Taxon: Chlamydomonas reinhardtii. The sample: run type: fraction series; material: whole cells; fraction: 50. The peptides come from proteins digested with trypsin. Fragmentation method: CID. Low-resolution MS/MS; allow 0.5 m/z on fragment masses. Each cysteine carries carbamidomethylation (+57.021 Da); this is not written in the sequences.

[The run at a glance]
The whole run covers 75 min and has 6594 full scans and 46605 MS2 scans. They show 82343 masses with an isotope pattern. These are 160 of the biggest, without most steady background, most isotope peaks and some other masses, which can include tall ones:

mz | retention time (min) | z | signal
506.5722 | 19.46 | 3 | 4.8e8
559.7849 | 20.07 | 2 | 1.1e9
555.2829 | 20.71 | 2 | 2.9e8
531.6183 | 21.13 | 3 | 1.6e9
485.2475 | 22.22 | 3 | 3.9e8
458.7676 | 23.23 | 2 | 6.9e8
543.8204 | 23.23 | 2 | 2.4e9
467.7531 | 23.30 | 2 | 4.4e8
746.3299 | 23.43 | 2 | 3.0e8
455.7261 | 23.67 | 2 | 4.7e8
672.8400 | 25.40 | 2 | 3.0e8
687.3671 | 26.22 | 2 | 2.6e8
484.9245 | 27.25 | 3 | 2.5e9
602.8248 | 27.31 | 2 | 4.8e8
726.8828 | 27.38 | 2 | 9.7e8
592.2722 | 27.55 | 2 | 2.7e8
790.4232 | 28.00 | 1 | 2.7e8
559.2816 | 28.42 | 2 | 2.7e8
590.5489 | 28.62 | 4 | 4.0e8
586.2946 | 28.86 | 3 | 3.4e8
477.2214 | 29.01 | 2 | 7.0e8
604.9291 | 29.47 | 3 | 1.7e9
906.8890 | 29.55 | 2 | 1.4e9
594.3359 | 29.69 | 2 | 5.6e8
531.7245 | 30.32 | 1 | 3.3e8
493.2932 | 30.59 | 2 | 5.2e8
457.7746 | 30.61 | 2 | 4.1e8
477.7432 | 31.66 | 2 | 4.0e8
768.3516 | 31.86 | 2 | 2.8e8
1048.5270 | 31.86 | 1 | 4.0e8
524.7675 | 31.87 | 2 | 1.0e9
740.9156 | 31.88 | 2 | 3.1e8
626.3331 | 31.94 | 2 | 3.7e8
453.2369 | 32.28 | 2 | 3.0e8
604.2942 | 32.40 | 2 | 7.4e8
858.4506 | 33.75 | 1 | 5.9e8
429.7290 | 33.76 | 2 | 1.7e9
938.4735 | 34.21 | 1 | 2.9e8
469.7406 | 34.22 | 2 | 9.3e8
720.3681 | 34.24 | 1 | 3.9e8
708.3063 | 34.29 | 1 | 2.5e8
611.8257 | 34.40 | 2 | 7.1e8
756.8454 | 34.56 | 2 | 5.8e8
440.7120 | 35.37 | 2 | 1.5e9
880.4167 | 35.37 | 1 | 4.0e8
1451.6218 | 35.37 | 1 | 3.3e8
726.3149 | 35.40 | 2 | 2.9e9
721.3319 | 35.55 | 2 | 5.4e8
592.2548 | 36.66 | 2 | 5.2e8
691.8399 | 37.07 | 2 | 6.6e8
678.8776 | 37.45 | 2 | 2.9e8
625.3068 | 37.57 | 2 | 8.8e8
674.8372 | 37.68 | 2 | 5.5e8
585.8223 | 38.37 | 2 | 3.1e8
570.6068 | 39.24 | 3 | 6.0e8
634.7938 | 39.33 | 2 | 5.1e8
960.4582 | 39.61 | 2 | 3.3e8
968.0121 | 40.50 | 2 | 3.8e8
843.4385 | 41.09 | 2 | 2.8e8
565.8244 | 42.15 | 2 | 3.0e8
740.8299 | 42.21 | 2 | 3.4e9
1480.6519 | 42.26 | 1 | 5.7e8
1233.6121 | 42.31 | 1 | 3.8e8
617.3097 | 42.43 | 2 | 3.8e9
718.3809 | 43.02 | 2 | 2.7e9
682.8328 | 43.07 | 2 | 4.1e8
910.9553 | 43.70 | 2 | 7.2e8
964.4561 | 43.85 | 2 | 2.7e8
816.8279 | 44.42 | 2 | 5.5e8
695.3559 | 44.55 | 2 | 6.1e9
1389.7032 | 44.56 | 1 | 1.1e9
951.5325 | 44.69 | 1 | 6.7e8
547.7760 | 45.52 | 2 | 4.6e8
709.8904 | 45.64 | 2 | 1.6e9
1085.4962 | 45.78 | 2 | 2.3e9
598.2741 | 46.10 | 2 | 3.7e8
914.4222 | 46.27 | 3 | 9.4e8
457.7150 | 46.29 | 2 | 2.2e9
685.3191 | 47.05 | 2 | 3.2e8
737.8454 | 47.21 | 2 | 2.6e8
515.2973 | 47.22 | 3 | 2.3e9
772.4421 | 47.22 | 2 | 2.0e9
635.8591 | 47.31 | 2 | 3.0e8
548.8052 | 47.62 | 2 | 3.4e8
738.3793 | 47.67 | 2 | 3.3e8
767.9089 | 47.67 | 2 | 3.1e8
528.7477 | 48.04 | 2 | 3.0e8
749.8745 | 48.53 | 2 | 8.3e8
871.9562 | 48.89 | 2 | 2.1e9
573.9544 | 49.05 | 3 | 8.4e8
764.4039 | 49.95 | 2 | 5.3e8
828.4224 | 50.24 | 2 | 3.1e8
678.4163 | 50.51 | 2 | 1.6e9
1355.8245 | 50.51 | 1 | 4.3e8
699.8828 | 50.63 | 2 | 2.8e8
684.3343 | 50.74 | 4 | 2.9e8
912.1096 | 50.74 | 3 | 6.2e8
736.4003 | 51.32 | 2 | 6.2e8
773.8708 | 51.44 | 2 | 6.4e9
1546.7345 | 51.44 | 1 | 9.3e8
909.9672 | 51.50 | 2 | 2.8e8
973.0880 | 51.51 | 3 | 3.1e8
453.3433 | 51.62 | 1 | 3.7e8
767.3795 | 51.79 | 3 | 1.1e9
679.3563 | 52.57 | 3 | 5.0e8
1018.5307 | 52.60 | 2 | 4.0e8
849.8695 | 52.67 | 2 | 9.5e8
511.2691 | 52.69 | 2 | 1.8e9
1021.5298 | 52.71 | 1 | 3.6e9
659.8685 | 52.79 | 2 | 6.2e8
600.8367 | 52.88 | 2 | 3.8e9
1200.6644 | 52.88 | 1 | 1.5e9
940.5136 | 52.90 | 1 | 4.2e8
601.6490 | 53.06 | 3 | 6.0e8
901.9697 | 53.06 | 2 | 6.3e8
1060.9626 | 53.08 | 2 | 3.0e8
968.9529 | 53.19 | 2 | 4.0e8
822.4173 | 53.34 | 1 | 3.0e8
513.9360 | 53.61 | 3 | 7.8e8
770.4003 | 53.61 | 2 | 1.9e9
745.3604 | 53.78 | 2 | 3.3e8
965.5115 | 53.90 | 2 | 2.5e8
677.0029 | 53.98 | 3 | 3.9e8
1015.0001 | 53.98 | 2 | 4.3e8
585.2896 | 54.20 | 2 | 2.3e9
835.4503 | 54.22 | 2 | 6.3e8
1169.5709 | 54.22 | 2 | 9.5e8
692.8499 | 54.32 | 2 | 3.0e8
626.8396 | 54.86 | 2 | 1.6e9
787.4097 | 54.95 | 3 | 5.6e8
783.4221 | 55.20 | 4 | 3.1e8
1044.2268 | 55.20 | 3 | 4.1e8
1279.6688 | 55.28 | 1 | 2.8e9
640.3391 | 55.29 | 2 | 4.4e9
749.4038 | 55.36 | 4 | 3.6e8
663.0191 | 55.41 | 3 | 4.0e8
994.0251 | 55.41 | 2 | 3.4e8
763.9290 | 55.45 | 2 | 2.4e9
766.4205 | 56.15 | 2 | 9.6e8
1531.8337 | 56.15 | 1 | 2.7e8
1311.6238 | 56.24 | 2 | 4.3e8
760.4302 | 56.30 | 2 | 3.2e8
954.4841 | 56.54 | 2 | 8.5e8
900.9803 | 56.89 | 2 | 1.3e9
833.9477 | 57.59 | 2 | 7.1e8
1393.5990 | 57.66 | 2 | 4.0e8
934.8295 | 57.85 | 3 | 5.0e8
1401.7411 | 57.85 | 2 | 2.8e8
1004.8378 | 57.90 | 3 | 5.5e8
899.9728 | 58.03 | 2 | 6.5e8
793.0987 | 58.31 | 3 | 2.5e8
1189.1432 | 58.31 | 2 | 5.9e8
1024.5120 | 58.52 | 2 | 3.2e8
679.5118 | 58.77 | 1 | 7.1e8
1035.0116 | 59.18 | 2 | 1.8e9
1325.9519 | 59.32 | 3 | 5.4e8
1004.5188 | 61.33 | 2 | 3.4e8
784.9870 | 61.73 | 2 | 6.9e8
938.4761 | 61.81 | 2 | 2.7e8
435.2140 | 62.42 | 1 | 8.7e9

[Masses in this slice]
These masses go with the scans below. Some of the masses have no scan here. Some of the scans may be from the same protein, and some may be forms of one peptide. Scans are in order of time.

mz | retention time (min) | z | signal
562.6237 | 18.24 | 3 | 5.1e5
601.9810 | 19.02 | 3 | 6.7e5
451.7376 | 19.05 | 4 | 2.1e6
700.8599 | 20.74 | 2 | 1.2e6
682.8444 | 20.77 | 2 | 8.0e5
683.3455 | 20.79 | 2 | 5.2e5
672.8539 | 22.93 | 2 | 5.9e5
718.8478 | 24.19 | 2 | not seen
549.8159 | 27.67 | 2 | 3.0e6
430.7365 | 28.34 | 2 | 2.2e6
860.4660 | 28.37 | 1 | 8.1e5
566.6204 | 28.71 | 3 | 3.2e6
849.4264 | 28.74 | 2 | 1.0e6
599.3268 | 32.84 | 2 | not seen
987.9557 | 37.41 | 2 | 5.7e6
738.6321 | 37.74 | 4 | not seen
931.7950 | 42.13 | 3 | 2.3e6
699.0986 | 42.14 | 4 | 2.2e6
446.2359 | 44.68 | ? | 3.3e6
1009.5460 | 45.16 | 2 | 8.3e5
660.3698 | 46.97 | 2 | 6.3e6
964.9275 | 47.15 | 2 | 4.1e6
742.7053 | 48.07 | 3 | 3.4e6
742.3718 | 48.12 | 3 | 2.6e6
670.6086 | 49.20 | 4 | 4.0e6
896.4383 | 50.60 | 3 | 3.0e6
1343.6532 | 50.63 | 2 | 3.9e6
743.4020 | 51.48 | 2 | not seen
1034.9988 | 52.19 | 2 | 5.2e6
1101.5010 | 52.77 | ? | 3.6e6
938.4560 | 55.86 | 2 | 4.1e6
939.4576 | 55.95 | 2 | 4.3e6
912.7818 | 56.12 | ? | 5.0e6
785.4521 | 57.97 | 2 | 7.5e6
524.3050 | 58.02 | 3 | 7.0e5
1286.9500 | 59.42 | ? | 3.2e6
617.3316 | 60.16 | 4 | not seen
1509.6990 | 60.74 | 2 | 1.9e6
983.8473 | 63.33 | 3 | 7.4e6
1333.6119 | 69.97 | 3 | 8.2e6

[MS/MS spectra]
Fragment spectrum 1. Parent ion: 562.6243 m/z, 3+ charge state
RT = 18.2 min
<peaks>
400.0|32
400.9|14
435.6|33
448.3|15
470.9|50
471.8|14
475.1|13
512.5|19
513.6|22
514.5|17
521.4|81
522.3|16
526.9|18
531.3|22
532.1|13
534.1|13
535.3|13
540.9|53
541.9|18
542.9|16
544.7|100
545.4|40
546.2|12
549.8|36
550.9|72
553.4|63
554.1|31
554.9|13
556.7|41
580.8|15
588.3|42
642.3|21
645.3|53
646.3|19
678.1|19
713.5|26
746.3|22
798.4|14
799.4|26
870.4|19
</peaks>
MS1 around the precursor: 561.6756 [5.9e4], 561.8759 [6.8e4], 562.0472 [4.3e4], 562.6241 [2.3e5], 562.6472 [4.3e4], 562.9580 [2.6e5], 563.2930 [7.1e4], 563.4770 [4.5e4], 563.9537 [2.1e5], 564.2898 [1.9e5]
Peak annotations: y7 (531.3), y8 +G (588.3), y9 +G (645.3), y10 +T (746.3), b7 (798.4), b9++ +AA (470.9), b10++ +T (521.4), b11++ +G (549.8), b14++ +GGA (642.3), b15++ +A (678.1), b16++ +A (713.5), p-H2O+++ (556.7), y9 isotope (646.3)
Candidates, best first:
- ERQEALAAATGGGAAAGGK (0.99)
From: Histone deacetylase domain-containing protein (CHLRE_11g477800v5, A0A2K3D8H4)

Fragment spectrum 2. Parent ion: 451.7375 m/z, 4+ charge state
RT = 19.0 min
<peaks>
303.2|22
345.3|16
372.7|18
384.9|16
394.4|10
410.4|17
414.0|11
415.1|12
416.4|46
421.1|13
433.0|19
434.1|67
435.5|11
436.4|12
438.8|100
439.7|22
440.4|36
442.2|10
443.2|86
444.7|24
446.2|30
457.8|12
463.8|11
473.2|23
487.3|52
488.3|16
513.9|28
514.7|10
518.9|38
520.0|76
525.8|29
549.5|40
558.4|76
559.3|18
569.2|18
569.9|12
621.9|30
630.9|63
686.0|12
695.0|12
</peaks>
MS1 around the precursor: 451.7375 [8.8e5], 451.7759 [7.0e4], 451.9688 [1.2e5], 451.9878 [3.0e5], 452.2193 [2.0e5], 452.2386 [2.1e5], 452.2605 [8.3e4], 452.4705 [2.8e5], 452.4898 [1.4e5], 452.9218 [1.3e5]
Peak annotations: y3 +AGR (303.2), y4 +I (416.4), y5 +A (487.3), y6 +A (558.4), y7++ +M (345.3), y8++ +H (414.0), y10++ +PL (518.9), b4 (473.2), b7++ +GHT (384.9), b13++ (695.0), b13-H2O++ (686.0), y5 isotope (488.3), y6 isotope (559.3)
Candidates, best first:
- TKQDGHTPLHMAAIAGR (0.99)
From: Histone deacetylase domain-containing protein (CHLRE_11g477800v5, A0A2K3D8H4)

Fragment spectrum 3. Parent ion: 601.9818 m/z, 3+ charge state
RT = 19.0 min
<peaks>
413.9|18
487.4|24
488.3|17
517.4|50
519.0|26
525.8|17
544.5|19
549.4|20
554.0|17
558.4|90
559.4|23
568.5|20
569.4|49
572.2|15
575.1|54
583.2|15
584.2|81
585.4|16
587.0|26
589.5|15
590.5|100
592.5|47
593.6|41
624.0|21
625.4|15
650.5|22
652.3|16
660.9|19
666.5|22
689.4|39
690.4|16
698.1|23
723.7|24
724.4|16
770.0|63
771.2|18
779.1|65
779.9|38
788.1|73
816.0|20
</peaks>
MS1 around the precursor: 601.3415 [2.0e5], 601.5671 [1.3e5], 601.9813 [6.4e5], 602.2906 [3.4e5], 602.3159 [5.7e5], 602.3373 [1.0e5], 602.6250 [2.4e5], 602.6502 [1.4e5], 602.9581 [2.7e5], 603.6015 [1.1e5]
The same neutral mass as scan 2, at another charge and at about the same time. Shared peaks include that scan's y5, y6, y8++ and y10++.
Peak annotations: y5 (487.4), y6 +A (558.4), y7 +M (689.4), y8++ +H (413.9), y10++ +PL (519.0), y11++ +T (569.4), y13++ +GH (666.5), y15++ +QD (788.1), b11++ (624.0), y6 isotope (559.4), y7 isotope (690.4)
Candidates, best first:
- TKQDGHTPLHMAAIAGR (0.99)
From: Histone deacetylase domain-containing protein (CHLRE_11g477800v5, A0A2K3D8H4)

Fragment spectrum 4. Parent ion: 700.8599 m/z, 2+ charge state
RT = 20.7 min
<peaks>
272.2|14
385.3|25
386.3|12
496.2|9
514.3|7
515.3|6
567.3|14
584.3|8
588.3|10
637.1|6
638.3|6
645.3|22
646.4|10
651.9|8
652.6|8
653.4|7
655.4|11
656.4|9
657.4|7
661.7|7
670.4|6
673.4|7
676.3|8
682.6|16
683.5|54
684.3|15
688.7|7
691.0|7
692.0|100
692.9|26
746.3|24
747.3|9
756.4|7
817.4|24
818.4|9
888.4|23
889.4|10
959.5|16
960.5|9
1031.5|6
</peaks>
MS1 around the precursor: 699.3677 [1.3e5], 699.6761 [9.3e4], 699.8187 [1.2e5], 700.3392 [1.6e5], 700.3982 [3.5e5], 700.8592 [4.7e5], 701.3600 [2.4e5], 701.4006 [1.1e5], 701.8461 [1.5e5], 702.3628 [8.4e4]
Compared with scan 1, the neutral mass is about 285.15 Da lighter. Shared peaks include that scan's y8, y9 and y10.
Peak annotations: y8 (588.3), y9 +G (645.3), y10 +T (746.3), y11 +A (817.4), y12 +A (888.4), y13 +A (959.5), b6 (584.3), b7 +A (655.4), b8 +T (756.4), y5-H2O (385.3), y7-NH3 (514.3), b5-NH3 (496.2), b6-NH3 (567.3), b7-NH3 (638.3), p-H2O++ (692.0), y9 isotope (646.4), y10 isotope (747.3), y11 isotope (818.4), y12 isotope (889.4), y13 isotope (960.5)
Candidates, best first:
- QEALAAATGGGAAAGGK (0.90)
From: Histone deacetylase domain-containing protein (CHLRE_11g477800v5, A0A2K3D8H4)

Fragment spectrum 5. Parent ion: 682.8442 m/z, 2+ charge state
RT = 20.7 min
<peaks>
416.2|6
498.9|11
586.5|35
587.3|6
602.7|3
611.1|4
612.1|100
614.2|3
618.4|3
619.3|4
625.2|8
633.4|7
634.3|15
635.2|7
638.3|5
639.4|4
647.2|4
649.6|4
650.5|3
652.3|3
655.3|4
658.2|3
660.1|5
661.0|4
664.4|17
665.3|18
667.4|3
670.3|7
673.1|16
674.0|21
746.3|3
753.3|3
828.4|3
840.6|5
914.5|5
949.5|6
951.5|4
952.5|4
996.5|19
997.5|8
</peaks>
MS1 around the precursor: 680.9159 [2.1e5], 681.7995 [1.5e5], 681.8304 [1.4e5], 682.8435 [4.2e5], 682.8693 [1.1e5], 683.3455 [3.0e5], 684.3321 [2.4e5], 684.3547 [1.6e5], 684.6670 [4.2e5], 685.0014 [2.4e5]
Peak annotations: y4 (416.2), y8 (828.4), y10 +PA (996.5), y10++ (498.9), b8 (753.3), b10 +PV (949.5), y12++ or y6 (612.1), p-H2O++ (674.0), y10 isotope (997.5)
Candidates, best first:
- AAPEPASEPVPSGR (0.90)
From: RRM domain-containing protein (CHLRE_12g499750v5, A0A2K3D3A9)

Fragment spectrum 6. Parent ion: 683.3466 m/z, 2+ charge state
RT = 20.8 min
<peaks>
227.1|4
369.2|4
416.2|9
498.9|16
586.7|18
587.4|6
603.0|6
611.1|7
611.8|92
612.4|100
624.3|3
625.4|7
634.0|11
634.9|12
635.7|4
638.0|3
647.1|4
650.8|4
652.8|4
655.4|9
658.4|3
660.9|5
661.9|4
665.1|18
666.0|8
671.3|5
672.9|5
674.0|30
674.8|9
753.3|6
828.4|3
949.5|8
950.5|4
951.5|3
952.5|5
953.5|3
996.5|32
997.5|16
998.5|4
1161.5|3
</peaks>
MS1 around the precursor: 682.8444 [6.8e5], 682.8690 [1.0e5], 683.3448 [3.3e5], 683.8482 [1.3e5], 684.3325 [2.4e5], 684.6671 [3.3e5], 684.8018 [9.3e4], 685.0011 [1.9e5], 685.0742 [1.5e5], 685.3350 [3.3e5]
Peak annotations: y4 (416.2), y6 +PV (612.4), y8 +SE (828.4), y10 +PA (996.5), y10++ (498.9), y12++ +PE (611.8), b4 (369.2), b7 +PAS (624.3), b8 +E (753.3), b10 +PV (949.5), p-H2O++ (674.0), b10 isotope (950.5), y10 isotope (997.5)
Candidates, best first:
- AAPEPASEPVPSGR selected as M+1 (0.99)
From: RRM domain-containing protein (CHLRE_12g499750v5, A0A2K3D3A9)

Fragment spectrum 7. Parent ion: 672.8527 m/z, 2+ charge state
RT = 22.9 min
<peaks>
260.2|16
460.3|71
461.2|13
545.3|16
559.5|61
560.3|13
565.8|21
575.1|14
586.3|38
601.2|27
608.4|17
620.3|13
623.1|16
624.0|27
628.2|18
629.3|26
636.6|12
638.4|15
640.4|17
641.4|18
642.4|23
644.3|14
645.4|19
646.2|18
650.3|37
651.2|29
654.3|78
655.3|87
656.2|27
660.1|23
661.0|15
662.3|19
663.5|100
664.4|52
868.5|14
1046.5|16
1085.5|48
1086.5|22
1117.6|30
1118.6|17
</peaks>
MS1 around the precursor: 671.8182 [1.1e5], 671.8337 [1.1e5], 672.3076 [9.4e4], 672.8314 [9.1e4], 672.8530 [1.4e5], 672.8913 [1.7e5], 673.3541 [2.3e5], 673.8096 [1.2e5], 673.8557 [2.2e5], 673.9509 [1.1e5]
Peak annotations: y2 +IK (260.2), y9 (1046.5), y10 +A (1117.6), y10++ (559.5), b10 (1085.5), y5-NH3 or a6 (586.3), p-H2O++ (663.5), b10 isotope (1086.5), y10 isotope (1118.6)
Candidates, best first:
- NIAADEKVEDIK (0.90)
From: Pre-mRNA-splicing factor SLU7 (CHLRE_03g194000v5, A0A2K3DYH7)

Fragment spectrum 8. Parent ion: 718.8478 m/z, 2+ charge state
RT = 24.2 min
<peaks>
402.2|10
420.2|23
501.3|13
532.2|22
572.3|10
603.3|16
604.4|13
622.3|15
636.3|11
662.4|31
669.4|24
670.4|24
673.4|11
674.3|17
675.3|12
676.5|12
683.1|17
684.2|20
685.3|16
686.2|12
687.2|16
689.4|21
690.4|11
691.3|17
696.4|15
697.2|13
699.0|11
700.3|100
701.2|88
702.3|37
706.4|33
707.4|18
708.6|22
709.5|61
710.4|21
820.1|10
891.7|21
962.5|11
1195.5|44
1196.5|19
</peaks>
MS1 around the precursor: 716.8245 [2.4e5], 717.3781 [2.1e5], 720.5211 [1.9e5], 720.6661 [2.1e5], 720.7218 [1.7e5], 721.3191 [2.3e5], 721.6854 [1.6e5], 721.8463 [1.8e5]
Peak annotations: y6 (636.3), y11 (1195.5), y12++ +K (662.4), y7-H2O (689.4), p-H2O++ (709.5), y7-H2O isotope (690.4), y11 isotope (1196.5)
Candidates, best first:
- IKDDEEAGFGEVK (0.90)
From: Pre-mRNA-splicing factor SLU7 (CHLRE_03g194000v5, A0A2K3DYH7)

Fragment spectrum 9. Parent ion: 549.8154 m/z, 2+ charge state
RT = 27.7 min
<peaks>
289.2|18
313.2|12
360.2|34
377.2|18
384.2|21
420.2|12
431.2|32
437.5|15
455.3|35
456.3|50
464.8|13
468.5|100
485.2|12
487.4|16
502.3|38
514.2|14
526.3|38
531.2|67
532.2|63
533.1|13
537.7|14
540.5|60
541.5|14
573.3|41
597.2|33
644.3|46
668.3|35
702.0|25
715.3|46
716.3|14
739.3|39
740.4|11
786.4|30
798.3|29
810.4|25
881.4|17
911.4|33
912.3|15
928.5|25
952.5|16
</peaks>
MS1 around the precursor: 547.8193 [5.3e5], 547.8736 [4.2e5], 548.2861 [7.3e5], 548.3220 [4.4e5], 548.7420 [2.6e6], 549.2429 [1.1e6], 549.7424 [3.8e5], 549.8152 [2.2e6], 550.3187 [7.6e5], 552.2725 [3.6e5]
Peak annotations: y3 +AAK (289.2), y4 +A (360.2), y5 +A (431.2), y6 +A (502.3), y7 +A (573.3), y8 +A (644.3), y9 +A (715.3), y10 +A (786.4), y12 +AA (928.5), y12++ (464.8), b4 (313.2), b5 +A (384.2), b6 +A (455.3), b7 +A (526.3), b8 +A (597.2), b9 +A (668.3), b10 +A (739.3), b11 +A (810.4), b12 +A (881.4), b13 +A (952.5), y6-NH3 (485.2), p-H2O++ (540.5), y9 isotope (716.3), b10 isotope (740.4)
Candidates, best first:
- AVAAAAAAAAAAAK (0.99)
From: Histone deacetylase domain-containing protein (CHLRE_11g477800v5, A0A2K3D8H4)

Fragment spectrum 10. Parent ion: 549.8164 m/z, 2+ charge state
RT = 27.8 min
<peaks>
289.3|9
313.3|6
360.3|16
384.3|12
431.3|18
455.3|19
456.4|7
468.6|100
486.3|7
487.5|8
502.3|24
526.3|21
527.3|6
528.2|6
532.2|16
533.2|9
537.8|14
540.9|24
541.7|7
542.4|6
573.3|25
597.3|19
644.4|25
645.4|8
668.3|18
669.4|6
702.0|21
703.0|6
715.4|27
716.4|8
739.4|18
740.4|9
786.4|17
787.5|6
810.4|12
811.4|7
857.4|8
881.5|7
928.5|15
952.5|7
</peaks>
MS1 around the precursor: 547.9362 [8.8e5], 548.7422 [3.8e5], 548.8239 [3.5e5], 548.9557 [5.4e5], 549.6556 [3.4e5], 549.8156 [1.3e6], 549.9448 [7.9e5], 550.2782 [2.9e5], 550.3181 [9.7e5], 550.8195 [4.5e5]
Same precursor as scan 9 and at about the same time. Shared peaks include scan 9's y4, y5, y6, y7, y8, y9, y10 and y12.
Peak annotations: y3 +AAK (289.3), y4 +A (360.3), y5 +A (431.3), y6 +A (502.3), y7 +A (573.3), y8 +A (644.4), y9 +A (715.4), y10 +A (786.4), y11 +A (857.4), y12 +A (928.5), b4 (313.3), b5 +A (384.3), b6 +A (455.3), b7 +A (526.3), b8 +A (597.3), b9 +A (668.3), b10 +A (739.4), b11 +A (810.4), b12 +A (881.5), b13 +A (952.5), p-H2O++ (540.9), b6 isotope (456.4), b7 isotope (527.3), y8 isotope (645.4), b9 isotope (669.4), y9 isotope (716.4), b10 isotope (740.4), y10 isotope (787.5), b11 isotope (811.4)
Candidates, best first:
- AVAAAAAAAAAAAK (0.99)
From: Histone deacetylase domain-containing protein (CHLRE_11g477800v5, A0A2K3D8H4)

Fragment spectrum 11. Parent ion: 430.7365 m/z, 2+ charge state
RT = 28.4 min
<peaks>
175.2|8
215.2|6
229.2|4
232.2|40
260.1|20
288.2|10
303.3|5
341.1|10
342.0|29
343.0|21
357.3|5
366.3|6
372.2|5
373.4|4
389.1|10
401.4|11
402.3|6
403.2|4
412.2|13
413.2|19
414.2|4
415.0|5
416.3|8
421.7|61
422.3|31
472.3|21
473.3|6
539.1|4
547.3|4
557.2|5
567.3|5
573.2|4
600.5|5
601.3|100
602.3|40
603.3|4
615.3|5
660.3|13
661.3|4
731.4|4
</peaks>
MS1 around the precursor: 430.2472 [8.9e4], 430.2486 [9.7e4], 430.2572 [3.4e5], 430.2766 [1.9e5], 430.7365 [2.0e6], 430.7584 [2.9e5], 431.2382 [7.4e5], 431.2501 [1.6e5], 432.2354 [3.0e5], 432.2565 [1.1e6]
Peak annotations: y1 +R (175.2), y2 +I (288.2), y3 +L (401.4), y4 +A (472.3), y5 +E (601.3), b2 +CV (260.1), b3 +E (389.1), b5 +AL (573.2), a2 (232.2), p-H2O++ (421.7), y4 isotope (473.3), y5 isotope (602.3)
Candidates, best first:
- CVEALIR (0.98)
From: Histone deacetylase domain-containing protein (CHLRE_11g477800v5, A0A2K3D8H4)

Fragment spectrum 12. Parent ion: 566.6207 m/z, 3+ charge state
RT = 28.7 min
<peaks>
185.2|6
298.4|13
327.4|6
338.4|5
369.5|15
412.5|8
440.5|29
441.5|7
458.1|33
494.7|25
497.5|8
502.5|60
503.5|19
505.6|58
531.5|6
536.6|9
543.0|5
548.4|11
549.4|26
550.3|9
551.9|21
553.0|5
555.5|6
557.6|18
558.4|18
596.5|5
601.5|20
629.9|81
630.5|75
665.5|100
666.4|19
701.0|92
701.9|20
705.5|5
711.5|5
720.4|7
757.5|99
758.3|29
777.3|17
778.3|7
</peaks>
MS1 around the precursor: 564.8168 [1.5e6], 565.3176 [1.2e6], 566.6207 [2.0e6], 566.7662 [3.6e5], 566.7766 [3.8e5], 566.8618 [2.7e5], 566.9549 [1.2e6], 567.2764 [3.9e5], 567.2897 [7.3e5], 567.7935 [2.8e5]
Peak annotations: y9++ (494.7), y10++ +D (551.9), y11++ +V (601.5), y12++ +G (629.9), y13++ +A (665.5), y14++ +A (701.0), y15++ +L (757.5), y15+++ (505.6), b2 +AL (185.2), b3 +L (298.4), b4 +A (369.5), b5 +A (440.5), b6 +G (497.5), b7 +V (596.5), b8 +D (711.5), b14++ (705.5), a5 (412.5), b5 isotope (441.5)
Candidates, best first:
- ALLAAGVDPQDKDDGGR (0.99)
From: Histone deacetylase domain-containing protein (CHLRE_11g477800v5, A0A2K3D8H4)

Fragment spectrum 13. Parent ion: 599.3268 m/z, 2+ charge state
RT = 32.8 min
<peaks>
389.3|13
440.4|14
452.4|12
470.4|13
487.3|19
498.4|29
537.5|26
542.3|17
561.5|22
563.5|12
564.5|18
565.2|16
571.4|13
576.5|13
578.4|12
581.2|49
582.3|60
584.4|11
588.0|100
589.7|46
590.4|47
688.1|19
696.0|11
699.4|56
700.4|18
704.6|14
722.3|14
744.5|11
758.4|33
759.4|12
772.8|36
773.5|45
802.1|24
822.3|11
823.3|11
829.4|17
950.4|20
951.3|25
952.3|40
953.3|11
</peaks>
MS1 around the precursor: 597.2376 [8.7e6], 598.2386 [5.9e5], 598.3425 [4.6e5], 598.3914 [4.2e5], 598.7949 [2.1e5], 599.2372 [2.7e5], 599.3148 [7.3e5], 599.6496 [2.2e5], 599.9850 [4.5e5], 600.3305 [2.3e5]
Peak annotations: y4 (487.3), y7 +GVD (758.4), y8 +A (829.4), b5 (440.4), b7-H2O (578.4), p-H2O++ (590.4), y7 isotope (759.4)
Candidates, best first:
- ALLAAGVDPQDK (0.90)
From: Histone deacetylase domain-containing protein (CHLRE_11g477800v5, A0A2K3D8H4)

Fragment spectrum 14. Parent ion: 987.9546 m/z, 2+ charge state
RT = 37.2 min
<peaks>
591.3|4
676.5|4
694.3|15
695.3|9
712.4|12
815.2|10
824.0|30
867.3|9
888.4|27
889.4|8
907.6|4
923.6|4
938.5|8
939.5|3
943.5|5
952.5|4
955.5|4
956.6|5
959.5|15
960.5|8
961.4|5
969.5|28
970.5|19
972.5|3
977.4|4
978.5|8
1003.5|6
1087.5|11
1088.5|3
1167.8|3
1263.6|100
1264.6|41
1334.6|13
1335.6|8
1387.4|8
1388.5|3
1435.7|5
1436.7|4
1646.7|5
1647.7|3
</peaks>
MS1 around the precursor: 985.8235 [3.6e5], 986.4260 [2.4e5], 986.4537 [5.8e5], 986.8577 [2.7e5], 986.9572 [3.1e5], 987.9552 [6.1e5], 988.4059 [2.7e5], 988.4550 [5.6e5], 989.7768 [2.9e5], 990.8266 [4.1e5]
Peak annotations: y5 (591.3), y8 +PAE (888.4), y9 +D (1003.5), y11 +PY (1263.6), y12 +A (1334.6), y13 +T (1435.7), y15 +PN (1646.7), y15++ (824.0), y16++ +S (867.3), y18++ +LA (959.5), b8 (712.4), b10 +PY (972.5), b11 +D (1087.5), y15-H2O++ (815.2), b8-H2O (694.3), b10-NH3 (955.5), y8 isotope (889.4), b11 isotope (1088.5), y11 isotope (1264.6), y12 isotope (1335.6), y13 isotope (1436.7), y15 isotope (1647.7)
Candidates, best first:
- GLASPNTAPYDPAEAESER (0.99)
From: Histone deacetylase domain-containing protein (CHLRE_11g477800v5, A0A2K3D8H4)

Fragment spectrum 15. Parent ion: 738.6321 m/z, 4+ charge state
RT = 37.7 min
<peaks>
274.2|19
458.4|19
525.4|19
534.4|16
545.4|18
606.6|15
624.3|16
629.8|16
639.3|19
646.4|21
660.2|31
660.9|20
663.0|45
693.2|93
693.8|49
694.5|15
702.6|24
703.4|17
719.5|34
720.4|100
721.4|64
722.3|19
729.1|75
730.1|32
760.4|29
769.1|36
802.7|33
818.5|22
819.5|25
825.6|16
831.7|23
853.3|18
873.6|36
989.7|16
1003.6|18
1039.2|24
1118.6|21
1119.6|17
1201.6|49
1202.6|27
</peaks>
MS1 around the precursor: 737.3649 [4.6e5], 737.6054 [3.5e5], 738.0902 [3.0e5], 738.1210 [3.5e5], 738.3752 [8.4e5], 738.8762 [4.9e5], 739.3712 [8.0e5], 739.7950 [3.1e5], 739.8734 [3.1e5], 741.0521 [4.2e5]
Peak annotations: y2 +VR (274.2), y4 +PS (458.4), y5 +S (545.4), y6 +T (646.4), y7 +N (760.4), y8 +I (873.6), b18++ (989.7), b18+++ (660.2), b19++ +V (1039.2), b19+++ (693.2), b21+++ +IN (769.1), y15++ or b22+++ (802.7), b23+++ or y23-H2O+++ (831.7)
Candidates, best first:
- RVAIVDFDVHHGNGTQACVINTSPSVR selected as M+2 (0.70)
- RVAIVDFDVHHGN[Deamidated]GTQACVINTSPSVR selected as M+1 (0.10)
- anything else (0.20)
From: Histone deacetylase domain-containing protein (CHLRE_11g477800v5, A0A2K3D8H4), if the peptide is right

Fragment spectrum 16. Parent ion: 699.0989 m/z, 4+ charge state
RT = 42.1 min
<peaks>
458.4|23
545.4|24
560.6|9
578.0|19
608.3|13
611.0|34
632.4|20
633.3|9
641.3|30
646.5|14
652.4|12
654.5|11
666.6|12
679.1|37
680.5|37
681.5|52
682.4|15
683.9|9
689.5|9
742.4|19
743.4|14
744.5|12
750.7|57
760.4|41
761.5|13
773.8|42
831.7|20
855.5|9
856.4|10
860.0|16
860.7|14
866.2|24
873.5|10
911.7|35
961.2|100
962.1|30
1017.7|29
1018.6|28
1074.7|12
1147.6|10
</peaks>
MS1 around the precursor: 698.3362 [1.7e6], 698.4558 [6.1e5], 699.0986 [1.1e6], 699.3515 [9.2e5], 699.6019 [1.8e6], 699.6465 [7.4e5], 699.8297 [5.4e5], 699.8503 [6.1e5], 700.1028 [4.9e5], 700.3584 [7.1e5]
Peak annotations: y4 (458.4), y5 +S (545.4), y6 +T (646.5), y8 +IN (873.5), y12++ (666.6), b13++ (681.5), b17++ (911.7), b17+++ (608.3), b18++ +V (961.2), b18+++ (641.3), b20++ +IN (1074.7), b21+++ +T (750.7), y8-H2O (855.5), y19+++ or b19+++ (679.1), b7-H2O or y7-H2O (742.4), y7 or b7 (760.4), y19++ or b19++ (1017.7)
Candidates, best first:
- VAIVDFDVHHGNGTQACVINTSPSVR (0.90)
From: Histone deacetylase domain-containing protein (CHLRE_11g477800v5, A0A2K3D8H4)

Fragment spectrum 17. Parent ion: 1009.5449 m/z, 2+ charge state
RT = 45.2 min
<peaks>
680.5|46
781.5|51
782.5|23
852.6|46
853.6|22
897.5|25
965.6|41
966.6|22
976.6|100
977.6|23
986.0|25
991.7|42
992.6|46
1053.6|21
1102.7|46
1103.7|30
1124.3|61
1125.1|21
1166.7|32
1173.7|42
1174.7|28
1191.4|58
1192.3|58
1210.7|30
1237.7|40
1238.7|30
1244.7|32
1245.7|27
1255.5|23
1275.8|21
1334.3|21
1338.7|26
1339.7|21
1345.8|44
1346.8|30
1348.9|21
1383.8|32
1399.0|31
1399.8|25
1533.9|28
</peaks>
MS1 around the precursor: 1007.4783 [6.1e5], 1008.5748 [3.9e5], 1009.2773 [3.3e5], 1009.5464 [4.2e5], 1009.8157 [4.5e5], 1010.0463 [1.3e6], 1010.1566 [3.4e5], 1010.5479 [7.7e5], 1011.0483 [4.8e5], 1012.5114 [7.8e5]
Peak annotations: y6 (680.5), y7 +T (781.5), y8 +A (852.6), y9 +L (965.6), y10 +H (1102.7), y11 +A (1173.7), y12 +A (1244.7), y13 +T (1345.8), y15 +GM (1533.9), b12 (1053.6), b13 +L (1166.7), b14 +A (1237.7), b15 +T (1338.7), y7 isotope (782.5), y8 isotope (853.6), y9 isotope (966.6), y10 isotope (1103.7), y11 isotope (1174.7), b14 isotope (1238.7), y12 isotope (1245.7), b15 isotope (1339.7), y13 isotope (1346.8)
Candidates, best first:
- AAALSAGMTAAHLATPLPTPR (0.90)
From: Histone deacetylase domain-containing protein (CHLRE_11g477800v5, A0A2K3D8H4)

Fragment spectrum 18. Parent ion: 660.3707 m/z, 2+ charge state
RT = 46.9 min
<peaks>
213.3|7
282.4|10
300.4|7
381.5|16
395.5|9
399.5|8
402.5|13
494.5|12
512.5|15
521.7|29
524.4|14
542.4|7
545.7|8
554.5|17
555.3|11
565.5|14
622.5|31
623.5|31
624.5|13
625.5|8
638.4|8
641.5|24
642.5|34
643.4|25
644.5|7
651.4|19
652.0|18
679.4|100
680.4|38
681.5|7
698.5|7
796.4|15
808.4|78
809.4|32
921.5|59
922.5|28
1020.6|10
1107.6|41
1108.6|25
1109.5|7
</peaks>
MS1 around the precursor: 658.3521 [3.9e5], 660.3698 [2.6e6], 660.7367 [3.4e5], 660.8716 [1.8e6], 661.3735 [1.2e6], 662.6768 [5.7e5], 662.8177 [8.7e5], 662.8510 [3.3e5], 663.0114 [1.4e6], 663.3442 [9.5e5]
Peak annotations: y3 +NLR (402.5), y4 +Y (565.5), y5 +G (622.5), y6 +G (679.4), y7 +E (808.4), y8 +L (921.5), y9 +V (1020.6), y10 +S (1107.6), y10++ (554.5), b2 +LV (213.3), b3 +S (300.4), b4 +V (399.5), b5 +L (512.5), b6 +E (641.5), b7 +G (698.5), b3-H2O (282.4), b4-H2O (381.5), b5-H2O (494.5), p-H2O++ (651.4), y6 isotope (680.4), y7 isotope (809.4), y8 isotope (922.5), y10 isotope (1108.6)
Candidates, best first:
- LVSVLEGGYNLR (0.99)
From: Histone deacetylase domain-containing protein (CHLRE_11g477800v5, A0A2K3D8H4)

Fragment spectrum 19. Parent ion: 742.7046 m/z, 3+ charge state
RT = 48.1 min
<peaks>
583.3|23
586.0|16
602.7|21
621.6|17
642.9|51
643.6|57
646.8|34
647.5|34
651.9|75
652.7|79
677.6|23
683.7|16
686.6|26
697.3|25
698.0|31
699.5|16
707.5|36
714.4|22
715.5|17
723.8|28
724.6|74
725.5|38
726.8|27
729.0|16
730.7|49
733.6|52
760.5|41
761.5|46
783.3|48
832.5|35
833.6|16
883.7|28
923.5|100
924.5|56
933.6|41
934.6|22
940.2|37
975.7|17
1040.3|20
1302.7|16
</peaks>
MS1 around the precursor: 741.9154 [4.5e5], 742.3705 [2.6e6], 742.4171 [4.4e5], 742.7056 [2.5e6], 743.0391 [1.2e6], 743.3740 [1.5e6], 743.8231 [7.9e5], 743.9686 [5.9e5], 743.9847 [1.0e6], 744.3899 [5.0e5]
Peak annotations: y7 (761.5), y8 +A (832.5), y9 +T (933.6), y14 (1302.7), y14++ (651.9), y15++ +Y (733.6), b7 (760.5), b8 +Y (923.5), b11++ +PGS (583.3), b13++ +GA (646.8), b14++ +T (697.3), b18++ (883.7), b19++ +I (940.2), b20++ +A (975.7), b21++ +E (1040.3), y8 isotope (833.6), b8 isotope (924.5), y9 isotope (934.6)
Candidates, best first:
- RGGVGWFYPGSGATADSVIAEK selected as M+1 (0.99)
From: Histone deacetylase domain-containing protein (CHLRE_11g477800v5, A0A2K3D8H4)

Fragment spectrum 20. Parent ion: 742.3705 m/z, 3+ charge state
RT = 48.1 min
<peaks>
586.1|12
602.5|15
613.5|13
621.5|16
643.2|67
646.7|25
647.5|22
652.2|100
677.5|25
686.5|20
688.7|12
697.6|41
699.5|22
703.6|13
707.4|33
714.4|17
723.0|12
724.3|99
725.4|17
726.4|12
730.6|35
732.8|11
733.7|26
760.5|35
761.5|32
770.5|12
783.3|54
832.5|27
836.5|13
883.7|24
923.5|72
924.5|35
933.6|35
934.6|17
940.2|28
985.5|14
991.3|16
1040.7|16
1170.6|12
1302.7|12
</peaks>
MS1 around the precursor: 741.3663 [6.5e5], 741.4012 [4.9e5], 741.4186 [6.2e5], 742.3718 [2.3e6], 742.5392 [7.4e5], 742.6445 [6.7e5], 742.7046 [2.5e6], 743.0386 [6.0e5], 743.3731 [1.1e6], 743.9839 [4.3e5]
Peak annotations: y7 (761.5), y8 +A (832.5), y9 +T (933.6), y14 (1302.7), y14++ (652.2), y15++ +Y (733.7), b6 (613.5), b7 +F (760.5), b8 +Y (923.5), b14++ (697.6), b18++ (883.7), b19++ +I (940.2), b12-H2O++ (602.5), b8 isotope (924.5), y9 isotope (934.6)
Candidates, best first:
- RGGVGWFYPGSGATADSVIAEK (0.90)
From: Histone deacetylase domain-containing protein (CHLRE_11g477800v5, A0A2K3D8H4)

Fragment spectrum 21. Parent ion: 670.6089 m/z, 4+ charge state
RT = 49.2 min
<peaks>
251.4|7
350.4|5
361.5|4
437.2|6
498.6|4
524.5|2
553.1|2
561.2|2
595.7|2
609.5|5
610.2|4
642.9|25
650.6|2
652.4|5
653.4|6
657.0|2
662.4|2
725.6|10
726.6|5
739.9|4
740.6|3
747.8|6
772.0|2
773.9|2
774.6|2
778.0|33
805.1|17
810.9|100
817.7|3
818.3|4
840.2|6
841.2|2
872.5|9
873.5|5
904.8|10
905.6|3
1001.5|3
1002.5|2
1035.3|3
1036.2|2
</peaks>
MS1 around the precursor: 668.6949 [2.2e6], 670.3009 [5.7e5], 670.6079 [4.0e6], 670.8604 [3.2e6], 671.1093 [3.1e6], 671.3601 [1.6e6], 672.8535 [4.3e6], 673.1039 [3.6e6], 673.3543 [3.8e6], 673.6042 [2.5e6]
Peak annotations: y2 +WR (361.5), y3 +H (498.6), y6 +GGL (725.6), y7 +F (872.5), y8 +E (1001.5), y21+++ (810.9), b2 +LH (251.4), b3 +V (350.4), b7 (817.7), b10++ +ETG (553.1), b11++ +I (609.5), b13++ +LY (747.8), b15++ +NA (840.2), b16++ +E (904.8), b19++ +FGG (1035.3), y6 isotope (726.6), y7 isotope (873.5), y8 isotope (1002.5)
Candidates, best first:
- LHVLTRPETGILYNAEFGGLHWR (0.99)
From: Histone deacetylase domain-containing protein (CHLRE_11g477800v5, A0A2K3D8H4)

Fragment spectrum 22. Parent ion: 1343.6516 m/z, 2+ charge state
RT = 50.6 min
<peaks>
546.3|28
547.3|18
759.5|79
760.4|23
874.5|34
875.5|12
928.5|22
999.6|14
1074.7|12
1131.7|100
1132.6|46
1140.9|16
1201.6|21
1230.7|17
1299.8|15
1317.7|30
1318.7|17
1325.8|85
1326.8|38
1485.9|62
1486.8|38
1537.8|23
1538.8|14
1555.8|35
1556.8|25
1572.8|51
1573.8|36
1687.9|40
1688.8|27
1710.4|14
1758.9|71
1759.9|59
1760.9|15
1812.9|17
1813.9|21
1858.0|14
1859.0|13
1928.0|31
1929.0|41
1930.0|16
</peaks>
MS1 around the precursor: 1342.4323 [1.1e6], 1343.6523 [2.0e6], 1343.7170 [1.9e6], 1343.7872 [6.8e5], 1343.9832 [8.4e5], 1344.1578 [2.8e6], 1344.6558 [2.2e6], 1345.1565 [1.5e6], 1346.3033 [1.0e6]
Peak annotations: y7 (759.5), y8 +D (874.5), y10 +SL (1074.7), y11 +G (1131.7), y12 +V (1230.7), y13 +S (1317.7), y15 +PA (1485.9), y16 +S (1572.8), y17 +D (1687.9), y18 +A (1758.9), y19 +V (1858.0), y20 +A (1929.0), b9 (928.5), b10 +A (999.6), b12 +DS (1201.6), b16 (1555.8), b19 +GSL (1812.9), b20 +D (1928.0), y13-H2O (1299.8), b16-H2O (1537.8), y7 isotope (760.4), y8 isotope (875.5), y11 isotope (1132.6), y13 isotope (1318.7), y15 isotope (1486.8), b16 isotope (1556.8), y16 isotope (1573.8), y17 isotope (1688.8), y18 isotope (1759.9), b19 isotope (1813.9), y19 isotope (1859.0), y20 isotope (1930.0)
Candidates, best first:
- GVIQACEAVADSPASVGSLDPDTAISR (0.99)
From: Histone deacetylase domain-containing protein (CHLRE_11g477800v5, A0A2K3D8H4)

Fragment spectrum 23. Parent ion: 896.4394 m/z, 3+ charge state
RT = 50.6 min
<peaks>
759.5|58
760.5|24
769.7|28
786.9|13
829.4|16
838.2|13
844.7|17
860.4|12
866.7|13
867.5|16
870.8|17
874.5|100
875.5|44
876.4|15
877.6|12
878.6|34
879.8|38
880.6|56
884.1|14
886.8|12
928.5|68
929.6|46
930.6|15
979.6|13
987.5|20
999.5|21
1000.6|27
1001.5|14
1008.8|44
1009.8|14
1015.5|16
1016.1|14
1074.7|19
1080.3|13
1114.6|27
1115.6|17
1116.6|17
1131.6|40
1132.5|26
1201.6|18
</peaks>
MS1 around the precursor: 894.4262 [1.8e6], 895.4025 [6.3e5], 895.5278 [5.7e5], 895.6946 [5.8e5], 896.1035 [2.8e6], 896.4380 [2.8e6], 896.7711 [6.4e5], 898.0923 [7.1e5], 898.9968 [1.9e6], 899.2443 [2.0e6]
Peak annotations: y7 (759.5), y8 +D (874.5), y9 +L (987.5), y10 +S (1074.7), y11 +G (1131.6), y16++ (786.9), y17++ +D (844.7), y18++ +A (879.8), b8 (829.4), b9 +V (928.5), b10 +A (999.5), b11 +D (1114.6), b12 +S (1201.6), y7 isotope (760.5), y8 isotope (875.5), b11 isotope (1115.6), y11 isotope (1132.5)
Candidates, best first:
- GVIQACEAVADSPASVGSLDPDTAISR selected as M+1 (0.90)
From: Histone deacetylase domain-containing protein (CHLRE_11g477800v5, A0A2K3D8H4)

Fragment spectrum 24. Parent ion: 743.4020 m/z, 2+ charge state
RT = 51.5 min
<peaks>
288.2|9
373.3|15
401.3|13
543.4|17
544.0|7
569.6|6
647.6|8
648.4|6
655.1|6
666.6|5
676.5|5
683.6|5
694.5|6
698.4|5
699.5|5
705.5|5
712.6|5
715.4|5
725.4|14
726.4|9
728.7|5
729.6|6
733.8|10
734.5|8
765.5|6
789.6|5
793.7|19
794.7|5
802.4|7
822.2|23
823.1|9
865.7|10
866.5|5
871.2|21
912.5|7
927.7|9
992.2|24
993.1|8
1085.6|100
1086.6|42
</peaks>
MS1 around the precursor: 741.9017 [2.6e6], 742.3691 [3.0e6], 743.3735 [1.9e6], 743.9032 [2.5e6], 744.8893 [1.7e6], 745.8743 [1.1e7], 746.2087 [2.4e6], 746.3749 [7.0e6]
Peak annotations: none made
Candidates, best first: unassigned

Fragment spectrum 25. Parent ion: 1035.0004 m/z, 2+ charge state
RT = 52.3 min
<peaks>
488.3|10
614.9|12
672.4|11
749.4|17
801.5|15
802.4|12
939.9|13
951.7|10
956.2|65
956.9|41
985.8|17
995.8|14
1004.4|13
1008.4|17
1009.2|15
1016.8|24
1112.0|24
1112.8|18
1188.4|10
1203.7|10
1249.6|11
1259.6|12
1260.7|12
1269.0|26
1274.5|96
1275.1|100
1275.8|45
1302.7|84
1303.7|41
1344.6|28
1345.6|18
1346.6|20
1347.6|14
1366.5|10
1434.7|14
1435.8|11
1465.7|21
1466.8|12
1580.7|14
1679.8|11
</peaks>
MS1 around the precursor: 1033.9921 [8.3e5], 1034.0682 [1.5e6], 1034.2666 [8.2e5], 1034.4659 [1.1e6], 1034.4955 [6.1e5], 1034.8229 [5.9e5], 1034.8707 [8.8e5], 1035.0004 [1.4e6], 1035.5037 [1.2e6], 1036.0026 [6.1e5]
Peak annotations: y10 (1004.4), y14 (1302.7), y15 +Y (1465.7), b10 (1008.4), b7-H2O (749.4), y14 isotope (1303.7), y15 isotope (1466.8)
Candidates, best first:
- GGVGWFYPGSGATADSVIAEK (0.60)
- anything else (0.40)
From: Histone deacetylase domain-containing protein (CHLRE_11g477800v5, A0A2K3D8H4), if the peptide is right

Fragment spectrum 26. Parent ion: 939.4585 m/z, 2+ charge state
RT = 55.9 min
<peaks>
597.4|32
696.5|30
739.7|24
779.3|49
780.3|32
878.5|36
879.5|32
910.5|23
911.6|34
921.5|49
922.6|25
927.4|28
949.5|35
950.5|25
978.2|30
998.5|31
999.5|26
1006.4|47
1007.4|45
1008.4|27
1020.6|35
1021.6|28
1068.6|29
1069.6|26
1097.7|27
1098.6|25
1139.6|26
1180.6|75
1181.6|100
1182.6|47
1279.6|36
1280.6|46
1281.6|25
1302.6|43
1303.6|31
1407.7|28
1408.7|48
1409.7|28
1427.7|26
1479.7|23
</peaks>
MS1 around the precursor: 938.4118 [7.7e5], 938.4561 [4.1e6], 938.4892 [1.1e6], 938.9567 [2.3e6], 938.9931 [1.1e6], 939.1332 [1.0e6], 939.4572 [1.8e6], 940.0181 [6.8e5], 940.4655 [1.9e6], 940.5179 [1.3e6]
Peak annotations: y7 (779.3), y8 +V (878.5), y9 +A (949.5), y10 +A (1020.6), y11 +C (1180.6), y12 +V (1279.6), y14 +GA (1407.7), b8 (597.4), b9 +V (696.5), b11 +CA (927.4), b12 +A (998.5), b13 +V (1097.7), b16-H2O (1408.7), y7 isotope (780.3), y9 isotope (950.5), y10 isotope (1021.6), b16-H2O isotope (1409.7)
Candidates, best first:
- AALAAAGAVCAAVDDVMSGR selected as M+2 (0.90)
From: Histone deacetylase domain-containing protein (CHLRE_11g477800v5, A0A2K3D8H4)

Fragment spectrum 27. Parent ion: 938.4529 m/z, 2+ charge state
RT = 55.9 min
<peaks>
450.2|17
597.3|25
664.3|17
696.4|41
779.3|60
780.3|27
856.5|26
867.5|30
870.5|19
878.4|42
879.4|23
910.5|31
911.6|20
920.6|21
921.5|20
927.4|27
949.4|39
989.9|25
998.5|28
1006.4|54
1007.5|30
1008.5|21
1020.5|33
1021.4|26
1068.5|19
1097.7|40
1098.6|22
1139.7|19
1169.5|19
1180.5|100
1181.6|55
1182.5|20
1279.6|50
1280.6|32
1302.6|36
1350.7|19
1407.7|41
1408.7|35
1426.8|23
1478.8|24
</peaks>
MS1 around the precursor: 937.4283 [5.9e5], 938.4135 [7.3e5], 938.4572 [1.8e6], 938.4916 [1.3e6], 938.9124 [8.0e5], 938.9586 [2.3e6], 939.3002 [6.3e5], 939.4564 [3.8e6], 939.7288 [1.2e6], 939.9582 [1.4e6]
Peak annotations: y4 (450.2), y6 +DV (664.3), y7 +D (779.3), y8 +V (878.4), y9 +A (949.4), y10 +A (1020.5), y11 +C (1180.5), y12 +V (1279.6), y13 +A (1350.7), y14 +G (1407.7), y15 +A (1478.8), y18++ +LAA (867.5), b8 (597.3), b9 +V (696.4), b10 +C (856.5), b11 +A (927.4), b12 +A (998.5), b13 +V (1097.7), b16 +DDV (1426.8), y7 isotope (780.3), y8 isotope (879.4), y10 isotope (1021.4), b13 isotope (1098.6), y11 isotope (1181.6), y12 isotope (1280.6), y14 isotope (1408.7)
Candidates, best first:
- AALAAAGAVCAAVDDVMSGR (0.99)
From: Histone deacetylase domain-containing protein (CHLRE_11g477800v5, A0A2K3D8H4)

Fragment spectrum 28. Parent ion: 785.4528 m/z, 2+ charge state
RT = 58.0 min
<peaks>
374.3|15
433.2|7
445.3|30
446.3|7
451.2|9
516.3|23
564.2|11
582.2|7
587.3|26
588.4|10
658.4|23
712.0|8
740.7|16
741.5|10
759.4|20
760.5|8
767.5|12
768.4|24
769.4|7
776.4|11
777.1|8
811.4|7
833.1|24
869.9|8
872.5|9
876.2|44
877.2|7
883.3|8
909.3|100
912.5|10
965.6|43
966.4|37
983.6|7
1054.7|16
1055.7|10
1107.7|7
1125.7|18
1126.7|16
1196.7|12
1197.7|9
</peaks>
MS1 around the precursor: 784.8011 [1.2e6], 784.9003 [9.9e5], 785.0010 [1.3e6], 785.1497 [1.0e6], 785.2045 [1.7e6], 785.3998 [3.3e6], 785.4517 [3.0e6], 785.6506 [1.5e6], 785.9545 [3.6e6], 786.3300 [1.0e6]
Peak annotations: y3 +AQR (374.3), y4 +A (445.3), y5 +A (516.3), y6 +A (587.3), y7 +A (658.4), y8 +T (759.4), y9 +L (872.5), y12++ +AAL (564.2), b8 (811.4), b9 +T (912.5), b10 +A (983.6), b11 +A (1054.7), b12 +A (1125.7), b13 +A (1196.7), b10-H2O (965.6), b12-H2O (1107.7), p-H2O++ (776.4), y4 isotope (446.3), y6 isotope (588.4), y8 isotope (760.5), b11 isotope (1055.7), b12 isotope (1126.7), b13 isotope (1197.7)
Candidates, best first:
- TELVAALLTAAAAAQR (0.99)
From: Histone deacetylase domain-containing protein (CHLRE_11g477800v5, A0A2K3D8H4)

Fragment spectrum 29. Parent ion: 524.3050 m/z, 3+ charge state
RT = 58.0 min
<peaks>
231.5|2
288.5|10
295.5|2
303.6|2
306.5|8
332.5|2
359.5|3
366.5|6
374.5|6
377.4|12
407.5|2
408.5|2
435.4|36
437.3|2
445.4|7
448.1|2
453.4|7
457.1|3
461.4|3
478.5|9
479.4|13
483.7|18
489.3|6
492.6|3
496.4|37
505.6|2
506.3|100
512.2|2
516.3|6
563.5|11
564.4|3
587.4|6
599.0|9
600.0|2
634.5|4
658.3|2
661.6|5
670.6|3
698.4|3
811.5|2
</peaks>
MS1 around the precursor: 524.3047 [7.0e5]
Peak annotations: y4 (445.4), y5 +A (516.3), y6 +A (587.4), b8 (811.5), b9++ +T (457.1), b10++ +A (492.6), b12++ +AA (563.5), b13++ +A (599.0), b14++ +A (634.5), b5-H2O (496.4), b10-H2O++ (483.7)
Candidates, best first:
- TELVAALLTAAAAAQR selected as M+1 (0.99)
From: Histone deacetylase domain-containing protein (CHLRE_11g477800v5, A0A2K3D8H4)

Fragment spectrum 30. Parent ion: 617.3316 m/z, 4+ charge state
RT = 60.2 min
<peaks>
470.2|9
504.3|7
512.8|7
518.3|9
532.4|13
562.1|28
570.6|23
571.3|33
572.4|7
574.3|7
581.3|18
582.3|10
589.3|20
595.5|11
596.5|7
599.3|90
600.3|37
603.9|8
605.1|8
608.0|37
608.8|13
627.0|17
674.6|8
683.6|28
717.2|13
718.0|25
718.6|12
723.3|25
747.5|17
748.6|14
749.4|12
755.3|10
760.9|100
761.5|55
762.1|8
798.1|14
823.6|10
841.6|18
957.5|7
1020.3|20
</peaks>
Peak annotations: y4 (562.1), y7++ +WLY (512.8), y9++ +LD (627.0), y10++ +L (683.6), y11++ +Q (747.5), y12++ +T (798.1), y13++ +S (841.6), y14+++ +I (599.3), y16++ +ED (1020.3), y17+++ +Q (723.3), y18+++ +L (760.9)
Candidates, best first:
- AILQEDISTQLLDWLYHHLR selected as M+2 (0.99)
From: RRM domain-containing protein (CHLRE_12g499750v5, A0A2K3D3A9)

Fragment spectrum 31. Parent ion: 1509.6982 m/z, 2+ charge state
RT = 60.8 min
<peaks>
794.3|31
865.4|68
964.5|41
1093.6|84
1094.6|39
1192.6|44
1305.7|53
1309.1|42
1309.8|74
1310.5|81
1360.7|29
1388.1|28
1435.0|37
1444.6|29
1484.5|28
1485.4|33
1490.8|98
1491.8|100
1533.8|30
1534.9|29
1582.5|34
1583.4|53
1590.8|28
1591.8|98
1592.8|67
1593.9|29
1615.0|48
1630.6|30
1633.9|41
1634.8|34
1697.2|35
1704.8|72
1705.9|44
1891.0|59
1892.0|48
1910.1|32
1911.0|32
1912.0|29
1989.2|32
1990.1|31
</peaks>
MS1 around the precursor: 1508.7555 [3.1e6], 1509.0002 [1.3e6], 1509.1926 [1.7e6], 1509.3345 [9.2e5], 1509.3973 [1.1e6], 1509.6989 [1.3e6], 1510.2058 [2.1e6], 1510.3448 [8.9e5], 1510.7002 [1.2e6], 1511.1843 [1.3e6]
Peak annotations: y7 (794.3), y8 +A (865.4), y9 +V (964.5), y10 +E (1093.6), y11 +V (1192.6), y12 +L (1305.7), y14 +GQ (1490.8), y15 +T (1591.8), y16 +L (1704.8), y17 +W (1891.0), y10 isotope (1094.6), y14 isotope (1491.8), y15 isotope (1592.8), y16 isotope (1705.9), y17 isotope (1892.0)
Candidates, best first:
- YVGVTEADYEWLTGQLVEVANACCGGR selected as M+1 (0.90)
From: Histone deacetylase domain-containing protein (CHLRE_11g477800v5, A0A2K3D8H4)

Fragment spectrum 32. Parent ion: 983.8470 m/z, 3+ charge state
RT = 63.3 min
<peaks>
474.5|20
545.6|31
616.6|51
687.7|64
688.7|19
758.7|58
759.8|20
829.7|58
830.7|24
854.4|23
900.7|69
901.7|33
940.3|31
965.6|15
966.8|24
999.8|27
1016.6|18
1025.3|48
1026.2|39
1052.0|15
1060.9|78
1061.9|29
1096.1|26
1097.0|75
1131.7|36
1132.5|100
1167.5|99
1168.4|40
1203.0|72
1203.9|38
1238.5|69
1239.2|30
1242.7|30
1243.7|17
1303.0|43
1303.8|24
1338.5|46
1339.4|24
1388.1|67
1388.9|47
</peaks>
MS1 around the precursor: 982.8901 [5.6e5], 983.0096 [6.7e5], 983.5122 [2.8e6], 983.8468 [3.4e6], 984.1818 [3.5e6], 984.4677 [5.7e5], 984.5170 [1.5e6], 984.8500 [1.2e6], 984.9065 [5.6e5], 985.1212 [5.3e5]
Peak annotations: y4 (474.5), y5 +A (545.6), y6 +A (616.6), y7 +A (687.7), y8 +A (758.7), y9 +A (829.7), y10 +A (900.7), y11 +V (999.8), b17++ (854.4), b19++ +GD (940.3), b21++ +AV (1025.3), b22++ +A (1060.9), b24++ +AA (1131.7), b25++ +A (1167.5), b26++ +A (1203.0), b27++ +A (1238.5), b28++ +E (1303.0), b29++ +A (1338.5), b30++ +V (1388.1), b20-H2O++ (966.8), b22-H2O++ (1052.0), b23++ or y24-H2O++ (1096.1), y7 isotope (688.7), y8 isotope (759.8), y9 isotope (830.7), y10 isotope (901.7)
Candidates, best first:
- YGHPSVVAQLIQAAAEAGDAVAAAAAAEAVR selected as M+1 (0.80)
- anything else (0.20)
From: Histone deacetylase domain-containing protein (CHLRE_11g477800v5, A0A2K3D8H4), if the peptide is right

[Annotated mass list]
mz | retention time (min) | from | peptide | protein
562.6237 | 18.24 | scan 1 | ERQEALAAATGGGAAAGGK | Histone deacetylase domain-containing protein (A0A2K3D8H4)
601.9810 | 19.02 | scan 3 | TKQDGHTPLHMAAIAGR | Histone deacetylase domain-containing protein (A0A2K3D8H4)
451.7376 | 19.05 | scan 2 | TKQDGHTPLHMAAIAGR | Histone deacetylase domain-containing protein (A0A2K3D8H4)
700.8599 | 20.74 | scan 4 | QEALAAATGGGAAAGGK | Histone deacetylase domain-containing protein (A0A2K3D8H4)
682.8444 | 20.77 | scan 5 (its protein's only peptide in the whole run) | AAPEPASEPVPSGR | RRM domain-containing protein (A0A2K3D3A9) (rests on one peptide)
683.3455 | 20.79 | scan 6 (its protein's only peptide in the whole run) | AAPEPASEPVPSGR selected as M+1 | RRM domain-containing protein (A0A2K3D3A9) (rests on one peptide)
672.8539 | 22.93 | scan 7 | NIAADEKVEDIK | Pre-mRNA-splicing factor SLU7 (A0A2K3DYH7)
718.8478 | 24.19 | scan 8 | IKDDEEAGFGEVK | Pre-mRNA-splicing factor SLU7 (A0A2K3DYH7)
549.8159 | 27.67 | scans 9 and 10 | AVAAAAAAAAAAAK | Histone deacetylase domain-containing protein (A0A2K3D8H4)
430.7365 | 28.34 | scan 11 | CVEALIR | Histone deacetylase domain-containing protein (A0A2K3D8H4)
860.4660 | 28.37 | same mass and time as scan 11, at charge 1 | CVEALIR | Histone deacetylase domain-containing protein (A0A2K3D8H4)
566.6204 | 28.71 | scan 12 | ALLAAGVDPQDKDDGGR | Histone deacetylase domain-containing protein (A0A2K3D8H4)
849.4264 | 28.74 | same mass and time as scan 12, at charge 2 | ALLAAGVDPQDKDDGGR | Histone deacetylase domain-containing protein (A0A2K3D8H4)
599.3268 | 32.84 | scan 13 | ALLAAGVDPQDK | Histone deacetylase domain-containing protein (A0A2K3D8H4)
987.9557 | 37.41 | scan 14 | GLASPNTAPYDPAEAESER | Histone deacetylase domain-containing protein (A0A2K3D8H4)
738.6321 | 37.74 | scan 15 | RVAIVDFDVHHGNGTQACVINTSPSVR selected as M+2 (uncertain) | Histone deacetylase domain-containing protein (A0A2K3D8H4), if the peptide is right
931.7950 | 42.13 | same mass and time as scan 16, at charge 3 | VAIVDFDVHHGNGTQACVINTSPSVR | Histone deacetylase domain-containing protein (A0A2K3D8H4)
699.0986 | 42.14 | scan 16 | VAIVDFDVHHGNGTQACVINTSPSVR | Histone deacetylase domain-containing protein (A0A2K3D8H4)
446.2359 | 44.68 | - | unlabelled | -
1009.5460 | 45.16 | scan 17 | AAALSAGMTAAHLATPLPTPR | Histone deacetylase domain-containing protein (A0A2K3D8H4)
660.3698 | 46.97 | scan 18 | LVSVLEGGYNLR | Histone deacetylase domain-containing protein (A0A2K3D8H4)
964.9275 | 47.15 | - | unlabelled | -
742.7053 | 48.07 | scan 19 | RGGVGWFYPGSGATADSVIAEK selected as M+1 | Histone deacetylase domain-containing protein (A0A2K3D8H4)
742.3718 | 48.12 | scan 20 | RGGVGWFYPGSGATADSVIAEK | Histone deacetylase domain-containing protein (A0A2K3D8H4)
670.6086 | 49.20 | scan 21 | LHVLTRPETGILYNAEFGGLHWR | Histone deacetylase domain-containing protein (A0A2K3D8H4)
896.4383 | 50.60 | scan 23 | GVIQACEAVADSPASVGSLDPDTAISR selected as M+1 | Histone deacetylase domain-containing protein (A0A2K3D8H4)
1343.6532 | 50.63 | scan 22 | GVIQACEAVADSPASVGSLDPDTAISR | Histone deacetylase domain-containing protein (A0A2K3D8H4)
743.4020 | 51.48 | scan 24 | unlabelled | -
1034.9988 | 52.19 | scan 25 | GGVGWFYPGSGATADSVIAEK (uncertain) | Histone deacetylase domain-containing protein (A0A2K3D8H4), if the peptide is right
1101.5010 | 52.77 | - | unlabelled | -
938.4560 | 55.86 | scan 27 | AALAAAGAVCAAVDDVMSGR | Histone deacetylase domain-containing protein (A0A2K3D8H4)
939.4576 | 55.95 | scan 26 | AALAAAGAVCAAVDDVMSGR selected as M+2 | Histone deacetylase domain-containing protein (A0A2K3D8H4)
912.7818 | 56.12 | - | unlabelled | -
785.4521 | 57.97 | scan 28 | TELVAALLTAAAAAQR | Histone deacetylase domain-containing protein (A0A2K3D8H4)
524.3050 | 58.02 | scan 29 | TELVAALLTAAAAAQR selected as M+1 | Histone deacetylase domain-containing protein (A0A2K3D8H4)
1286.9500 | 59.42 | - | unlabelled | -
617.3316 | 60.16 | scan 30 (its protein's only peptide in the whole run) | AILQEDISTQLLDWLYHHLR selected as M+2 | RRM domain-containing protein (A0A2K3D3A9) (rests on one peptide)
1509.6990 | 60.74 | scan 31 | YVGVTEADYEWLTGQLVEVANACCGGR selected as M+1 | Histone deacetylase domain-containing protein (A0A2K3D8H4)
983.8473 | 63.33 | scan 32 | YGHPSVVAQLIQAAAEAGDAVAAAAAAEAVR selected as M+1 (uncertain) | Histone deacetylase domain-containing protein (A0A2K3D8H4), if the peptide is right
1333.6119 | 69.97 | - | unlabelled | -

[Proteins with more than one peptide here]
- Scans 1, 2, 3, 4, 9, 10, 11, 12, 13, 14, 16, 17, 18, 19, 20, 21, 22, 23, 26, 27, 28, 29 and 31: 17 peptides of Histone deacetylase domain-containing protein (CHLRE_11g477800v5, A0A2K3D8H4). These scans cover residues 79-85, 124-140, 152-167, 274-287, 348-364, 486-508, 531-557, 562-581, 638-663, 704-725, 890-928, 946-964, 978-998 and 1104-1122 of its 1122 residues. Scans 15, 25 and 32 may belong here too.
- Scans 5, 6 and 30: 2 peptides of RRM domain-containing protein (CHLRE_12g499750v5, A0A2K3D3A9). These scans cover residues 59-78 and 206-219 of its 1053 residues.
- Scans 7 and 8: 2 peptides of Pre-mRNA-splicing factor SLU7 (CHLRE_03g194000v5, A0A2K3DYH7). These scans cover residues 118-129 and 204-216 of its 550 residues.